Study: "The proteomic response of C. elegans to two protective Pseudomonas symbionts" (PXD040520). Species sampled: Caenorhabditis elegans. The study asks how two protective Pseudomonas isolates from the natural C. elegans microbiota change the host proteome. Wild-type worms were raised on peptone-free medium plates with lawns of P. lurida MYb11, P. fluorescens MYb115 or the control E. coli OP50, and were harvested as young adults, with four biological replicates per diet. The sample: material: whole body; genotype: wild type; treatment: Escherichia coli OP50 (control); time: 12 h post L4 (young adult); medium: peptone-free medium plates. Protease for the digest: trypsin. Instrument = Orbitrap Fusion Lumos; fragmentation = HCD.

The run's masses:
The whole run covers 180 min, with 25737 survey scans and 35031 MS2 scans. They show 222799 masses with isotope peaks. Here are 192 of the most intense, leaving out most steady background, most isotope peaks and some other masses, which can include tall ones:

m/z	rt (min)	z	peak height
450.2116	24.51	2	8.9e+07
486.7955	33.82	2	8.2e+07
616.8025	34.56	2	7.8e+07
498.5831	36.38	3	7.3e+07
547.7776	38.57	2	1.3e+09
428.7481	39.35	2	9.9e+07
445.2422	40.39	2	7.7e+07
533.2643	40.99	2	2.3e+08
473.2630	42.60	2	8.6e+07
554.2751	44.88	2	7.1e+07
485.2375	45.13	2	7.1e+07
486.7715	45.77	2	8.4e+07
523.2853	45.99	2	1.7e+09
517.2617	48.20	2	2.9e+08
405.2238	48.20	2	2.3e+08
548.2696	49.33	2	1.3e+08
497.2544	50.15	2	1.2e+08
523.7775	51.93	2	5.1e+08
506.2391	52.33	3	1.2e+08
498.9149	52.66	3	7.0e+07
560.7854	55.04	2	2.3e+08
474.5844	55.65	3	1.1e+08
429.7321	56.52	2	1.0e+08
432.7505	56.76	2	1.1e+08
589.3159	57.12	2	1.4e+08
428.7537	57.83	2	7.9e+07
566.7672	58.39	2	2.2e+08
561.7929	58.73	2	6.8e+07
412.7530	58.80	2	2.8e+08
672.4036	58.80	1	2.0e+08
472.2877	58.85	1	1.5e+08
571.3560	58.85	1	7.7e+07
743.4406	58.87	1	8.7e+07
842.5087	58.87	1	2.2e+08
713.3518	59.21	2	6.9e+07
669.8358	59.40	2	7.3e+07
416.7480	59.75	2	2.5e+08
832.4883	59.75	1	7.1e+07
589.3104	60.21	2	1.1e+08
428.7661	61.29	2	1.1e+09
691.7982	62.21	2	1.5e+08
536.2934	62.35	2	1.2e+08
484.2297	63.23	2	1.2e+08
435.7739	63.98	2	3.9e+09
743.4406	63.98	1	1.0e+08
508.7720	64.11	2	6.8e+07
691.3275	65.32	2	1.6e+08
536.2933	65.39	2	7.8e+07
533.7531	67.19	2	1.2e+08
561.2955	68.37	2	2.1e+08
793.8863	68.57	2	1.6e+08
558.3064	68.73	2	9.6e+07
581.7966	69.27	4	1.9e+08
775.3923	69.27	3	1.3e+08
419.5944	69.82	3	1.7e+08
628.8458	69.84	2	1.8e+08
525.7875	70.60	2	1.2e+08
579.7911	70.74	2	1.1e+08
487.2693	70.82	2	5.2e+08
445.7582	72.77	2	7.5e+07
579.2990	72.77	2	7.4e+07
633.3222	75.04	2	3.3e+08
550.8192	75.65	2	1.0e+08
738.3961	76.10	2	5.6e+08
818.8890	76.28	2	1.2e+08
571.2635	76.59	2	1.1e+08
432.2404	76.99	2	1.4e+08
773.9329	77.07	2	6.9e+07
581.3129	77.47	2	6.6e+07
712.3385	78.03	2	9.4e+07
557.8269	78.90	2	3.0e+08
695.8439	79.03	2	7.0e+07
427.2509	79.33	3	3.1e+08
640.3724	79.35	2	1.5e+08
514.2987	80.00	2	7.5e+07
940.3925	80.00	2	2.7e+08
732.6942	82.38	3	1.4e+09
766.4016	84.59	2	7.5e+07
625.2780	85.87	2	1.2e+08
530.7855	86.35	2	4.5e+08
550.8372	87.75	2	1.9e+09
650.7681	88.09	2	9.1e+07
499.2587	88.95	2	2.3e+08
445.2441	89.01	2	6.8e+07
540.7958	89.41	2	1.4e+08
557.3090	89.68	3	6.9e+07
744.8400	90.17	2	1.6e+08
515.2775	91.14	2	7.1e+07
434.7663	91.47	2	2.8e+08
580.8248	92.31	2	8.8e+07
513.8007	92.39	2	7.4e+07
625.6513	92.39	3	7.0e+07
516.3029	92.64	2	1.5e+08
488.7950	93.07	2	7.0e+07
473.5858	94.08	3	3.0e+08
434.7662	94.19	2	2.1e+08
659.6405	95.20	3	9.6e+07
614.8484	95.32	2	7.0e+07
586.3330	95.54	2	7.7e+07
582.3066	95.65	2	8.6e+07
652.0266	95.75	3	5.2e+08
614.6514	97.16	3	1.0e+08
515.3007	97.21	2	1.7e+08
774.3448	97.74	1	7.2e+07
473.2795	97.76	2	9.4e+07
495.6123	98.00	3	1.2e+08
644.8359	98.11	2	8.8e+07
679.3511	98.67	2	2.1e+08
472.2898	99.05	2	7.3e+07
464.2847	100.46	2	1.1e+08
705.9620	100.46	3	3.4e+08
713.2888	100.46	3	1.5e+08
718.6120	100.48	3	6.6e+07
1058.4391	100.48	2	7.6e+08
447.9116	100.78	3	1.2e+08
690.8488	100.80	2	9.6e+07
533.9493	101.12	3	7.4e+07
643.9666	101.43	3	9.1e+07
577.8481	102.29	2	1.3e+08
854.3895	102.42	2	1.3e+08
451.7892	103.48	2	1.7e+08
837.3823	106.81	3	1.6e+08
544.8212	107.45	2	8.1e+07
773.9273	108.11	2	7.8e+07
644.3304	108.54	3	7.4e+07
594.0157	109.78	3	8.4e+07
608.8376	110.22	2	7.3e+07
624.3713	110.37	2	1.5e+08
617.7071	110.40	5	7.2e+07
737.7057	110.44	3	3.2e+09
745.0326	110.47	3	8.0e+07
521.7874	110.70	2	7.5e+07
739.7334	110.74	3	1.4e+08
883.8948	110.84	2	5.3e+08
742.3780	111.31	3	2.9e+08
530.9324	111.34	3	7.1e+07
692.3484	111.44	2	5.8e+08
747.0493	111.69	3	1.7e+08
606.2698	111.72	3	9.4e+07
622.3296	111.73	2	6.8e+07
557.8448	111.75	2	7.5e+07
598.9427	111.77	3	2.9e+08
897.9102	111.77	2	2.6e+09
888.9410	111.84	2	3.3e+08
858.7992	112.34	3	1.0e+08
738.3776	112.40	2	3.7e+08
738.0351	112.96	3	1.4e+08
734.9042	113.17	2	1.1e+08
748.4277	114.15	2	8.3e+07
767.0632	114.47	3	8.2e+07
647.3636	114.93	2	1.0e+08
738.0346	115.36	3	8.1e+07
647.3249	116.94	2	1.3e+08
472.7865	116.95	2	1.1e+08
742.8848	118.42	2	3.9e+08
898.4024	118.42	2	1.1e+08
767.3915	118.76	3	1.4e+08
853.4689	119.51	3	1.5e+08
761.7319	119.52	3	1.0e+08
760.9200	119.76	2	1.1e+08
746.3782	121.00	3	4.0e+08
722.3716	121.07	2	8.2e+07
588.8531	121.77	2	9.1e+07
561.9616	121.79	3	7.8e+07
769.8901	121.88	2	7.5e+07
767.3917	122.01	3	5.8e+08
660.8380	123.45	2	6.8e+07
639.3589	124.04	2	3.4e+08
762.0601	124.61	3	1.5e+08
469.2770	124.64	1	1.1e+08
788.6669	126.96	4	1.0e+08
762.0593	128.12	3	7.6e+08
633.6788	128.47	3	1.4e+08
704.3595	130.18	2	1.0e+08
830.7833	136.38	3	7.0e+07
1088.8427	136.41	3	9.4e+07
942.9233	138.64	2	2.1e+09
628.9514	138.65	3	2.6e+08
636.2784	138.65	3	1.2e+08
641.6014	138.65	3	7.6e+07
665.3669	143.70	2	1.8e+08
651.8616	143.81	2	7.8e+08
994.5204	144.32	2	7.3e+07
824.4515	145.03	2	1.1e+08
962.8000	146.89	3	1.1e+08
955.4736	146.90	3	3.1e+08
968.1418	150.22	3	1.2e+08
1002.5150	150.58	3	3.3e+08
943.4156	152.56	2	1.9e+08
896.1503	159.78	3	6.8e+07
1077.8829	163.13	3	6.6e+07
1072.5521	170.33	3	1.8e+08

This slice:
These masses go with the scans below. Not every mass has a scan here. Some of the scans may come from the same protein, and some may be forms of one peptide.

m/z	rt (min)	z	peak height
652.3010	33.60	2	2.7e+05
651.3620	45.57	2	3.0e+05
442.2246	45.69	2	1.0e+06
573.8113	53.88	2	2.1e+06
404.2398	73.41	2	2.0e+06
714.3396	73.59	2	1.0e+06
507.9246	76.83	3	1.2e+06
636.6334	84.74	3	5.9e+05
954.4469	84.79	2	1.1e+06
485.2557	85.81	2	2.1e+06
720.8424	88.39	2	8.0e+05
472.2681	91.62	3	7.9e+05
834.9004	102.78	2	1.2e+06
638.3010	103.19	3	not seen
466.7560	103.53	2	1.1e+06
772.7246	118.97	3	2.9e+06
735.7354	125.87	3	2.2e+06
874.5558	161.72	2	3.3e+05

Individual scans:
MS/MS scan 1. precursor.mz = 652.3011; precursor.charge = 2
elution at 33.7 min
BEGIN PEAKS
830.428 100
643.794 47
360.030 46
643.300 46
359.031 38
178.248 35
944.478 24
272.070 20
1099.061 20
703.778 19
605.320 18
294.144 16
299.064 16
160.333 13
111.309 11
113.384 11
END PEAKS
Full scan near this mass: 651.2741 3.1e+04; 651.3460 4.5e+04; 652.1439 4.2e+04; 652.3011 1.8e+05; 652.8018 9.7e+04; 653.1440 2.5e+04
Candidate: QC(+57.02)ANPQTDELK - strong
Peak labels:
- b2-NH3, 272.070
- y5, 605.320
- prec-H2O++, 643.300
- prec-NH3++, 643.794
- y7, 830.428
- y8, 944.478

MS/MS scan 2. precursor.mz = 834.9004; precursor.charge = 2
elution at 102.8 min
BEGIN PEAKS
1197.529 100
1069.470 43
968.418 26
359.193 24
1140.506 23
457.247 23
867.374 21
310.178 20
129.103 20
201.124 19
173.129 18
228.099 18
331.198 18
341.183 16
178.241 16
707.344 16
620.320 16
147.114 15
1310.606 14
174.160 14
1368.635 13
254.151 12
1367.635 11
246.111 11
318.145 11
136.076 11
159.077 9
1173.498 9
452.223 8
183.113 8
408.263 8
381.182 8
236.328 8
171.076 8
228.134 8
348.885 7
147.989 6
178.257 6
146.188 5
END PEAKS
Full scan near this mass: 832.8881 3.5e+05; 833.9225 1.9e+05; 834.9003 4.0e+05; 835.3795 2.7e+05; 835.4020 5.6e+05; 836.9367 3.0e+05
Candidate: ISTGLGATTC(+57.02)SYFYK - very strong
Peak labels:
- y1-H2O, 129.103
- imm Y, 136.076
- y1, 147.114
- TG internal, 159.077
- a2, 173.129
- b2-H2O, 183.113
- b2, 201.124
- STG-H2O internal, 228.099
- GLG internal, 228.134
- STG internal, 246.111
- y2, 310.178
- a4, 331.198
- b4-H2O, 341.183
- b4, 359.193
- y3, 457.247
- y5, 707.344
- y6, 867.374
- y7, 968.418
- y8, 1069.470
- y9, 1140.506
- y10, 1197.529
- y11, 1310.606
- y12, 1367.635
- y12 M+1, 1368.635

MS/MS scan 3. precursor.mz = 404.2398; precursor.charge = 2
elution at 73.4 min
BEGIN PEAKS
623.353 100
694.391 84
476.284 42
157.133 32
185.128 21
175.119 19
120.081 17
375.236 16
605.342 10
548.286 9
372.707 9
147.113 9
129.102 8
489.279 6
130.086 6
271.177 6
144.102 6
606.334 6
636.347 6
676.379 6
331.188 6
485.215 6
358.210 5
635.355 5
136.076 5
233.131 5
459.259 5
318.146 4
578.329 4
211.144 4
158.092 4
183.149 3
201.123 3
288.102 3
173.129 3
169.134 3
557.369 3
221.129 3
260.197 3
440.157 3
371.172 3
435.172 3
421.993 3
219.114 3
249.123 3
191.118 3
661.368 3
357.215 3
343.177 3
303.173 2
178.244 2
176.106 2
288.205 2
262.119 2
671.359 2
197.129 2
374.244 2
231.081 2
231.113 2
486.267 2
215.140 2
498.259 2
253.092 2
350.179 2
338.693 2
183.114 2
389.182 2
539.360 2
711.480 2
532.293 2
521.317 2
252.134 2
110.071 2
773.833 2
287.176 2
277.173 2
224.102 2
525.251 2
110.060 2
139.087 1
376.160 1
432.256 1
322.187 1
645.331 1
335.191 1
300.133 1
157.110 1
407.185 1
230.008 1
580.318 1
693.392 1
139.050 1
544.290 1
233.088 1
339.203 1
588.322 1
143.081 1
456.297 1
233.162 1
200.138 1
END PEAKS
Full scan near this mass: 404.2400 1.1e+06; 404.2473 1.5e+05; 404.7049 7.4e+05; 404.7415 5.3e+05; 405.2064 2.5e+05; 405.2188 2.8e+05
Candidate: IAFTSIR - strong
Peak labels:
- imm F, 120.081
- y1-H2O, 157.110
- a2, 157.133
- y1-NH3, 158.092
- SI-CO internal, 173.129
- y1, 175.119
- SI-H2O internal, 183.114
- b2, 185.128
- AF-CO internal, 191.118
- SI internal, 201.123
- AF internal, 219.114
- FT-CO internal, 221.129
- FT-H2O internal, 231.113
- FT internal, 249.123
- y2-NH3, 271.177
- y2, 288.205
- y5-H2O++, 303.173
- y6-H2O++, 338.693
- y3-NH3, 358.210
- y3, 375.236
- y4-NH3, 459.259
- y4, 476.284
- y5-H2O, 605.342
- y5, 623.353
- y6-H2O, 676.379
- y6, 694.391

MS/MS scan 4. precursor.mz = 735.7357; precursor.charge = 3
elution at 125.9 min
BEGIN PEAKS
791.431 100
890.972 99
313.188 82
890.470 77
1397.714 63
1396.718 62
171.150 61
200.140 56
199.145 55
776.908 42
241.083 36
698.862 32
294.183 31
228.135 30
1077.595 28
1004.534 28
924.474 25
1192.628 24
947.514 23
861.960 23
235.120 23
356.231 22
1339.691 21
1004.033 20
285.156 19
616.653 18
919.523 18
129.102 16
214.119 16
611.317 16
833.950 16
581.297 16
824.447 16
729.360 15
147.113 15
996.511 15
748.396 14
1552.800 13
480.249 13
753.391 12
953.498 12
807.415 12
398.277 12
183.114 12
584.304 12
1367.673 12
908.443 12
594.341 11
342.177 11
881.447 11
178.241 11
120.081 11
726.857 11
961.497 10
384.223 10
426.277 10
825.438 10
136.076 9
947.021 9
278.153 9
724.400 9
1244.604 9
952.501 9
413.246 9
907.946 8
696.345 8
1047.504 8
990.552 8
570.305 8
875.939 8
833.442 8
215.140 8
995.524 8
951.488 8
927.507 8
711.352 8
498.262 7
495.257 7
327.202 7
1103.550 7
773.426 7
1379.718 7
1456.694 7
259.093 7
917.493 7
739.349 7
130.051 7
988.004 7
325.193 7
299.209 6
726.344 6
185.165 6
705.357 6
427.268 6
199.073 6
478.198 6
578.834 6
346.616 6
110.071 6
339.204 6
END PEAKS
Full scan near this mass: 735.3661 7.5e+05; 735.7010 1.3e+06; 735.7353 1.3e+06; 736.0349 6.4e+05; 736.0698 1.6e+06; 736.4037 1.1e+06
Candidate: VVNIGGLGVGFDSAKPLTGEFK - very strong
Peak labels:
- imm F, 120.081
- y1-H2O, 129.102
- y1, 147.113
- a2, 171.150
- b2, 199.145
- AK internal, 200.140
- VN internal, 214.119
- LT internal, 215.140
- NI internal, 228.135
- NIG internal, 285.156
- y2, 294.183
- b3, 313.188
- VNI internal, 327.202
- NIGG internal, 342.177
- VNIG internal, 384.223
- a4, 398.277
- b4, 426.277
- y4, 480.249
- PLTGE internal, 498.262
- y5, 581.297
- y13++, 698.862
- y14++, 748.396
- y7-H2O, 773.426
- y15++, 776.908
- y7, 791.431
- y16-H2O++, 824.447
- y16++, 833.442
- y17++, 861.960
- y18++, 890.470
- y18++ M+1, 890.972
- y8, 919.523
- y19++, 947.021
- b20-H2O++, 947.514
- y20-NH3++, 995.524
- y20++, 1004.033
- y20++ M+1, 1004.534
- y10, 1077.595
- y11, 1192.628
- y12, 1339.691
- y13, 1396.718
- y13 M+1, 1397.714
- y15, 1552.800

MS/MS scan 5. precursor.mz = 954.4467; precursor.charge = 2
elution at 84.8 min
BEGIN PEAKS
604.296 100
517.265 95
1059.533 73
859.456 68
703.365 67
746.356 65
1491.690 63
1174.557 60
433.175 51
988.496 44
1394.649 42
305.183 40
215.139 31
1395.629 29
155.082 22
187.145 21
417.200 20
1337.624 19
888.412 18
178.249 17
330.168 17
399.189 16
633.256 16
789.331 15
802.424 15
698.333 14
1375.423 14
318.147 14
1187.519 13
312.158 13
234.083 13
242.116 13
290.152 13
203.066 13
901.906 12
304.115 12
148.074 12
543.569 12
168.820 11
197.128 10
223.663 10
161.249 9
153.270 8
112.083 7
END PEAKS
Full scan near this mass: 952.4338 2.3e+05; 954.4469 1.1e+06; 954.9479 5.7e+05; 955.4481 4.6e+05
Candidate: LTDSPGYDAEGVVSPDGTK - very strong
Peak labels:
- PG internal, 155.082
- a2, 187.145
- b2-H2O, 197.128
- DS internal, 203.066
- b2, 215.139
- SPG internal, 242.116
- TDS internal, 304.115
- y3, 305.183
- b3-H2O, 312.158
- PGY internal, 318.147
- b3, 330.168
- b4-H2O, 399.189
- b4, 417.200
- PGYD internal, 433.175
- y5, 517.265
- y6, 604.296
- PGYDAE internal, 633.256
- y7, 703.365
- y15++, 746.356
- y8, 802.424
- y9, 859.456
- y10, 988.496
- y11, 1059.533
- y12, 1174.557
- b12-H2O, 1187.519
- y13, 1337.624
- y14, 1394.649
- y15, 1491.690

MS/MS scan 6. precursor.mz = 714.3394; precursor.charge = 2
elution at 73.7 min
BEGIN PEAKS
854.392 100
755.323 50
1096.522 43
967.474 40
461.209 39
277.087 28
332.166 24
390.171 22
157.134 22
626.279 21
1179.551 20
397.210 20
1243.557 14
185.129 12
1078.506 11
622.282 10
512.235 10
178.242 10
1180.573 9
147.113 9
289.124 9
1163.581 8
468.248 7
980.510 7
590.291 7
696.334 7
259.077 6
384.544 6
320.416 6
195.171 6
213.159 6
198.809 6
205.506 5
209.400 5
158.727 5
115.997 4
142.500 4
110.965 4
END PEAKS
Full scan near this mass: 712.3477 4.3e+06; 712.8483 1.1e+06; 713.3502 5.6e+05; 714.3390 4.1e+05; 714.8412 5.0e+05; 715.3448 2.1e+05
Candidate: AIM(+15.99)EIVENDSYK - very strong
Peak labels:
- y1, 147.113
- a2, 157.134
- b2, 185.129
- IV internal, 213.159
- M(+15.99)E-H2O internal, 259.077
- M(+15.99)E internal, 277.087
- b3, 332.166
- IM(+15.99)E internal, 390.171
- y3, 397.210
- b4, 461.209
- y4, 512.235
- y10++, 622.282
- y5, 626.279
- y6, 755.323
- y7, 854.392
- y8, 967.474
- y9-H2O, 1078.506
- y9, 1096.522
- y10-CH4SO, 1179.551
- y10, 1243.557

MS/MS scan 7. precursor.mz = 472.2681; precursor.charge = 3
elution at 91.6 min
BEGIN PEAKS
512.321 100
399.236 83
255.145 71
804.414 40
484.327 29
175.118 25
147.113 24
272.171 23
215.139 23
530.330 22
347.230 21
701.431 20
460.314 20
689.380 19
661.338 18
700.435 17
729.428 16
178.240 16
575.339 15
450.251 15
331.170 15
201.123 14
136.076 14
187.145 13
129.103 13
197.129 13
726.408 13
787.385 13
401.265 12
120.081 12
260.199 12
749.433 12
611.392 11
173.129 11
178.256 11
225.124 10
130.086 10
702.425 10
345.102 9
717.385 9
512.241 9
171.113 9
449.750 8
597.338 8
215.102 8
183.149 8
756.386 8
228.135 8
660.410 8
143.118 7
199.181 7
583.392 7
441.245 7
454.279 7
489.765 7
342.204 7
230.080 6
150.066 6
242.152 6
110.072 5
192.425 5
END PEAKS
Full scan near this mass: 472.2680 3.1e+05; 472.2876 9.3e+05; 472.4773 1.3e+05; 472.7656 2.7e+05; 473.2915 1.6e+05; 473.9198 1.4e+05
Candidate: RLEIVDNDISLK - very strong
Peak labels:
- y1-H2O, 129.103
- y1-NH3, 130.086
- y1, 147.113
- y2, 260.199
- EIV internal, 342.204
- y3, 347.230
- b3, 399.236
- y4, 460.314
- a4, 484.327
- b4, 512.321
- y5, 575.339
- a5, 583.392
- b5, 611.392
- y6, 689.380
- b6, 726.408
- y7-NH3, 787.385
- y7, 804.414

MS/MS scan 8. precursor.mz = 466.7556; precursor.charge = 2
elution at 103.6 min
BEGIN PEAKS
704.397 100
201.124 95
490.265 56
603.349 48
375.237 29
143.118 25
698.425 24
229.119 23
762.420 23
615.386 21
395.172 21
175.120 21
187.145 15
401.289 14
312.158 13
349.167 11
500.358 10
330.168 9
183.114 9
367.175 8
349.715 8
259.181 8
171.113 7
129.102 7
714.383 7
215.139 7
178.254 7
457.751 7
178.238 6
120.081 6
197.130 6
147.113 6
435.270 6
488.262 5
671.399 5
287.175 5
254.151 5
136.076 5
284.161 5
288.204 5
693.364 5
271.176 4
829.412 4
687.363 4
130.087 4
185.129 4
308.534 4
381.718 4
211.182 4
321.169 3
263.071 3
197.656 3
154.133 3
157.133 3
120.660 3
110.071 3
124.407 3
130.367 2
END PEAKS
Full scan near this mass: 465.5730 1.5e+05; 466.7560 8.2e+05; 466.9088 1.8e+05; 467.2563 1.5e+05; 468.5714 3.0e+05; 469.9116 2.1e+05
Candidate: DLTLDSLR - very strong
Peak labels:
- y1, 175.120
- LT-CO internal, 187.145
- LT-H2O internal, 197.130
- a2, 201.124
- LT internal, 215.139
- b2, 229.119
- y2-NH3, 271.176
- y2, 288.204
- b3-H2O, 312.158
- b3, 330.168
- y3, 375.237
- prec-H2O++, 457.751
- y4, 490.265
- y5, 603.349
- y6, 704.397

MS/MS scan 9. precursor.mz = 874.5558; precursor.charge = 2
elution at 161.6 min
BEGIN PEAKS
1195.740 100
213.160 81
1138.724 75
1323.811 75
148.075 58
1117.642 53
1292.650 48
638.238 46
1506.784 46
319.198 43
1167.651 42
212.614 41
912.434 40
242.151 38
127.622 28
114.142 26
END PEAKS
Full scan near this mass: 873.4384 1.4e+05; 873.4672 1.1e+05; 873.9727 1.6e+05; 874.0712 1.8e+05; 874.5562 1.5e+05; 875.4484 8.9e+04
Candidate: VLVLGAGPIGVLNLITAK - strong
Peak labels:
- b2, 213.160
- LGA internal, 242.151
- y3, 319.198
- y11, 1138.724
- y12, 1195.740
- y14, 1323.811

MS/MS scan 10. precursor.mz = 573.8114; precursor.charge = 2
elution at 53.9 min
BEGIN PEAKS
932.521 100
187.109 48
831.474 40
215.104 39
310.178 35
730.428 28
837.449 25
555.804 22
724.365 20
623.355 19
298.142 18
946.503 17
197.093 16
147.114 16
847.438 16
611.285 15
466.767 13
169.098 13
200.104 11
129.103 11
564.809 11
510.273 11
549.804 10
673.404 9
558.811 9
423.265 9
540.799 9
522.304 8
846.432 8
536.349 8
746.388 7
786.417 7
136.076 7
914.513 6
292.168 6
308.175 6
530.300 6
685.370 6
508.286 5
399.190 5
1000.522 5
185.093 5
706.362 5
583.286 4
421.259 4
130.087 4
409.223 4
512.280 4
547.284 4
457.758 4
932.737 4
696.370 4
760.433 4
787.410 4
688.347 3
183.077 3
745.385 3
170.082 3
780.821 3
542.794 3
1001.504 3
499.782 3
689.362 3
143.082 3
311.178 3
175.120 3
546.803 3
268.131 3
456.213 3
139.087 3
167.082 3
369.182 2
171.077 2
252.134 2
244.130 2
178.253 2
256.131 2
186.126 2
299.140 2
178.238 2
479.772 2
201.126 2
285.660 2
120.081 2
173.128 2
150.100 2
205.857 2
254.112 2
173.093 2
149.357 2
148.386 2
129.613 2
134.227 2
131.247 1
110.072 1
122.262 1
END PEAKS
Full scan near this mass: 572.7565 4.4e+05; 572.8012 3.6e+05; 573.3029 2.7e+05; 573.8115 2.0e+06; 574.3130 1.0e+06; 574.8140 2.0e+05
Candidate: KEHSEILYK - very strong
Peak labels:
- imm H, 110.072
- y1-H2O, 129.103
- y1-NH3, 130.087
- imm Y, 136.076
- y1, 147.114
- y2-H2O, 292.168
- y2, 310.178
- y3, 423.265
- y4, 536.349
- prec-H2O++, 564.809
- a5, 583.286
- b5, 611.285
- a6, 696.370
- b6-H2O, 706.362
- b6, 724.365
- b7, 837.449
- b8, 1000.522
- y8-NH3, 1001.504

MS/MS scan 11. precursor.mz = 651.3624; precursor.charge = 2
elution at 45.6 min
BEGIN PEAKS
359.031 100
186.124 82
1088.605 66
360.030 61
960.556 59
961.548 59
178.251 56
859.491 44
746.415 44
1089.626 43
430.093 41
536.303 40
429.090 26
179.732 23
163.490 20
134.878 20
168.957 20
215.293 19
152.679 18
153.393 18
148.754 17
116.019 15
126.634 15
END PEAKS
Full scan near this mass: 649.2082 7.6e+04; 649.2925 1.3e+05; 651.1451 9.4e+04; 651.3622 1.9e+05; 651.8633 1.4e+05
Candidate: NVQTISNEIKR - strong
Peak labels:
- a2, 186.124
- y9-NH3++, 536.303
- y6, 746.415
- y7, 859.491
- y8, 960.556
- y9, 1088.605

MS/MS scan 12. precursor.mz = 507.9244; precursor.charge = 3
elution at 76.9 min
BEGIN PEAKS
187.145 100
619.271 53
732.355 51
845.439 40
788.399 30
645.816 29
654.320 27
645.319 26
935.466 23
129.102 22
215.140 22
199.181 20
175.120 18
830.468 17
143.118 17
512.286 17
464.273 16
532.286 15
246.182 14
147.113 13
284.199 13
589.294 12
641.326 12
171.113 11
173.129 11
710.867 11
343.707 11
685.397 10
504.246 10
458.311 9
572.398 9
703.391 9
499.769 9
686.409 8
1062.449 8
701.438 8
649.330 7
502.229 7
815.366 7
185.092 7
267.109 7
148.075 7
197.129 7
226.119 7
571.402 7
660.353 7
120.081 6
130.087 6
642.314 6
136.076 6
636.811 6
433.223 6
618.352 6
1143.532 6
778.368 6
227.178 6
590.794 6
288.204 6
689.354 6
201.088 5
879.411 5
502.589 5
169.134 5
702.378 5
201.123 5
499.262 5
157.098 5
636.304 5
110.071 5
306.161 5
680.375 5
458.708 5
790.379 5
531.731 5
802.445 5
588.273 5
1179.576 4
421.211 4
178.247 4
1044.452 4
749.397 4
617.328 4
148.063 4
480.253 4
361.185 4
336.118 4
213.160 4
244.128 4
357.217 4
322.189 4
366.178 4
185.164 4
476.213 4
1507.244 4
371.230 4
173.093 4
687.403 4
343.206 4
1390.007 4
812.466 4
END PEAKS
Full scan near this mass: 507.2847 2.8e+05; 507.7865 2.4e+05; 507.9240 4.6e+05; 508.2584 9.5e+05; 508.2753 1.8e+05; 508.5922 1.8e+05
Candidate: TLEDKFFEHEVK - very strong
Peak labels:
- imm H, 110.071
- imm F, 120.081
- y1-H2O, 129.102
- y1-NH3, 130.087
- y1, 147.113
- a2, 187.145
- b2-H2O, 197.129
- b2, 215.140
- y2, 246.182
- y3-H2O, 357.217
- HEV internal, 366.178
- y4, 512.286
- y8++, 532.286
- y5, 641.326
- y10-H2O++, 645.319
- y10-NH3++, 645.816
- y10++, 654.320
- y11++, 710.867
- y6, 788.399
- y7, 935.466

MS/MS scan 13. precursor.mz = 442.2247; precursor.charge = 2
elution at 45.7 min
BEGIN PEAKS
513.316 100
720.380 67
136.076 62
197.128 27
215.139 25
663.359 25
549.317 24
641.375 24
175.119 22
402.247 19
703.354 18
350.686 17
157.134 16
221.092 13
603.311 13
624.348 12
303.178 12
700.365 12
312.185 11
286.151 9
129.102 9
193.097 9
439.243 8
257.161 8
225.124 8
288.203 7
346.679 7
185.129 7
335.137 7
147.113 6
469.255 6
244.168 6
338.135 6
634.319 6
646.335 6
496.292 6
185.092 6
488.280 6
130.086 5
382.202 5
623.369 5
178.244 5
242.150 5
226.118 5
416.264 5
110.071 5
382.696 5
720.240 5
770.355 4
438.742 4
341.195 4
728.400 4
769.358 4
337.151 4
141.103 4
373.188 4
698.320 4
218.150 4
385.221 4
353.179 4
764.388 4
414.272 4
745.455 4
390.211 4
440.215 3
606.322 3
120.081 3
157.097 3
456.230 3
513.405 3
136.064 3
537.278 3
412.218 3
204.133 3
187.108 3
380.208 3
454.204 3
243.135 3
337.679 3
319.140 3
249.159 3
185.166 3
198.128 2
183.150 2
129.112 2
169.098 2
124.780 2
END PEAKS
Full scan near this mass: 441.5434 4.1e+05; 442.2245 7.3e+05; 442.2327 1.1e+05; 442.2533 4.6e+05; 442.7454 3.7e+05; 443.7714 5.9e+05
Candidate: YGNFVQR - very strong
Peak labels:
- imm F, 120.081
- imm Y, 136.076
- y1, 175.119
- a2, 193.097
- b2, 221.092
- y2-NH3, 286.151
- y2, 303.178
- GNF internal, 319.140
- b3, 335.137
- y3-NH3, 385.221
- y3, 402.247
- y4, 549.317
- y5-NH3, 646.335
- y5, 663.359
- y6-NH3, 703.354
- y6, 720.380

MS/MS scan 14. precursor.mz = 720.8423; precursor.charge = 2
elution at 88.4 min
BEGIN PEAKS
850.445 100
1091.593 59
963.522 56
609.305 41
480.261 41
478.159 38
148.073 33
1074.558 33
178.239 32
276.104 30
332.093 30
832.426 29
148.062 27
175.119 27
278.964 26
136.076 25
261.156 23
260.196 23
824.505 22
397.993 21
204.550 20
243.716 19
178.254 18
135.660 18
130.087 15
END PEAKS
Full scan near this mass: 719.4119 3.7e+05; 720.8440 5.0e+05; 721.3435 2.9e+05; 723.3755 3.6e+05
Candidate: DSM(+15.99)QLQLEAAYR - very strong
Peak labels:
- imm Y, 136.076
- y1, 175.119
- M(+15.99)Q internal, 276.104
- b3-H2O, 332.093
- b4, 478.159
- y4, 480.261
- y5, 609.305
- y7-H2O, 832.426
- y7, 850.445
- y8, 963.522
- y9-NH3, 1074.558
- y9, 1091.593

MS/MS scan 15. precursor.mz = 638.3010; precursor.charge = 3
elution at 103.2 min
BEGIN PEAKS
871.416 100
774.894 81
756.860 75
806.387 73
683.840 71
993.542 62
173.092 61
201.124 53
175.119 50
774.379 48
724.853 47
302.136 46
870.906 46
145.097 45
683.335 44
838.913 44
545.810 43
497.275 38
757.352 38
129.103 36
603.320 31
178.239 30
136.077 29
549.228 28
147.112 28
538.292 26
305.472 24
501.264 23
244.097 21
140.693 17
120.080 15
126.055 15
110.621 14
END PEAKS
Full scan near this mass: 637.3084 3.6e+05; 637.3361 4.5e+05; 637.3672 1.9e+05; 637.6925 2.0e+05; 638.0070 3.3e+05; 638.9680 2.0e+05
Candidate: TAEVM(+15.99)C(+57.02)DILAFEADRR - strong
Peak labels:
- imm F, 120.080
- a2, 145.097
- b2, 173.092
- y1, 175.119
- b3, 302.136
- y9++, 545.810
- y10++, 603.320
- y11++, 683.335
- y11++ M+1, 683.840
- y12-CH4SO++, 724.853
- y12++, 756.860
- y13++, 806.387
- y14-CH4SO++, 838.913
- y14++, 870.906

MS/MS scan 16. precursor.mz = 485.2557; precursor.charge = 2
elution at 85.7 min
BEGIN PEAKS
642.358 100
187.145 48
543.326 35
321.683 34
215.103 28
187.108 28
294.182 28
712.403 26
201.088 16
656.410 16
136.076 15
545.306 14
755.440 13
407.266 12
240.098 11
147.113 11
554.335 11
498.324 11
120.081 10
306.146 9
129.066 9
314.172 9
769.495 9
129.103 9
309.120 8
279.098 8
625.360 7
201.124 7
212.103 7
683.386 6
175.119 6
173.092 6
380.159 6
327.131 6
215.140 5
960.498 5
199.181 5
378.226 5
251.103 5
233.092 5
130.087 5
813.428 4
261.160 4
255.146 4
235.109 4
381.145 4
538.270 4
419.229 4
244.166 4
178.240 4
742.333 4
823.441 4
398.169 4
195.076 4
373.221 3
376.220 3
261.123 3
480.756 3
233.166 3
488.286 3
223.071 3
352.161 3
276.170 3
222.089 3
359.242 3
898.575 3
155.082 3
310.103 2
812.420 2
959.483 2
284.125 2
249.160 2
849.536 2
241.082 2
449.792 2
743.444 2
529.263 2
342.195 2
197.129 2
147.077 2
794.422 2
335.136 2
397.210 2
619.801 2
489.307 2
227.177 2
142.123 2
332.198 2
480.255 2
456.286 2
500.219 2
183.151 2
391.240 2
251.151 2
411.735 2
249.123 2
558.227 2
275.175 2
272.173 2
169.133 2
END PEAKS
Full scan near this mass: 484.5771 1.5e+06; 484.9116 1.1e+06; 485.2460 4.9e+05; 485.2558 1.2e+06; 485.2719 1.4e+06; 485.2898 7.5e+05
Candidate: EQSAFIFK - strong
Peak labels:
- imm F, 120.081
- y1-H2O, 129.103
- y1-NH3, 130.087
- y1, 147.113
- b2-H2O, 240.098
- b2-NH3, 241.082
- y2-H2O, 276.170
- y2, 294.182
- b3-H2O, 327.131
- b4-H2O, 398.169
- y3, 407.266
- y7-H2O++, 411.735
- y4, 554.335
- y6, 712.403
- y7-NH3, 823.441
Another precursor seems to contribute: AELIGLTPR [z=2] - y1 175.119, b2 201.088, y2 272.173, b3 314.172, y3 373.221, y5 543.326, y6 656.410, y7 769.495

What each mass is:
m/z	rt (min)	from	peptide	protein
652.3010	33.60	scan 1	QC(+57.02)ANPQTDELK	tag-10
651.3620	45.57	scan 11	NVQTISNEIKR	asb-1
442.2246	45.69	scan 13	YGNFVQR	tag-10
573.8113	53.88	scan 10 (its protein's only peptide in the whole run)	KEHSEILYK	C15F1.8 (rests on one peptide)
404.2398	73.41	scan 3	IAFTSIR	tag-10
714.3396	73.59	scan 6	AIM(+15.99)EIVENDSYK	ugt-62
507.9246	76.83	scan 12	TLEDKFFEHEVK	vha-16
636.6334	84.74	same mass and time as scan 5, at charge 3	LTDSPGYDAEGVVSPDGTK	tag-10
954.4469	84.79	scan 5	LTDSPGYDAEGVVSPDGTK	tag-10
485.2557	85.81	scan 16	EQSAFIFK	ugt-62
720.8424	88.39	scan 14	DSM(+15.99)QLQLEAAYR	asb-1
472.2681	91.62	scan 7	RLEIVDNDISLK	abtm-1
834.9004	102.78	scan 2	ISTGLGATTC(+57.02)SYFYK	tag-10
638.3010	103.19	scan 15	TAEVM(+15.99)C(+57.02)DILAFEADRR	vha-16
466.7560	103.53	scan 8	DLTLDSLR	abtm-1
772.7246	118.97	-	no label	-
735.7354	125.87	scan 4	VVNIGGLGVGFDSAKPLTGEFK	ugt-62
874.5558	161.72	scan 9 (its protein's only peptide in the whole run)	VLVLGAGPIGVLNLITAK	Sorbitol dehydrogenase (Q21702) (rests on one peptide)

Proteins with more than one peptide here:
- Scans 1, 2, 3, 5 and 13: 5 peptides of Protein TolB (tag-10, G5EG67). These scans cover residues 125-139, 171-181 and 204-236 of its 473 residues.
- Scans 4, 6 and 16: 3 peptides of UDP-glucuronosyltransferase (ugt-62, Q21603). These scans cover residues 89-96, 270-291 and 428-439 of its 531 residues.
- Scans 7 and 8: 2 peptides of Iron-sulfur clusters transporter ABCB7, mitochondrial (abtm-1, G4SRS5). These scans cover residues 425-436 and 501-508 of its 704 residues.
- Scans 11 and 14: 2 peptides of ATP synthase F(0) complex subunit B1, mitochondrial (asb-1, Q20053). These scans cover residues 224-235 and 237-247 of its 301 residues.
- Scans 12 and 15: 2 peptides of V-type proton ATPase subunit (vha-16, Q95YD5). These scans cover residues 201-216 and 286-297 of its 348 residues.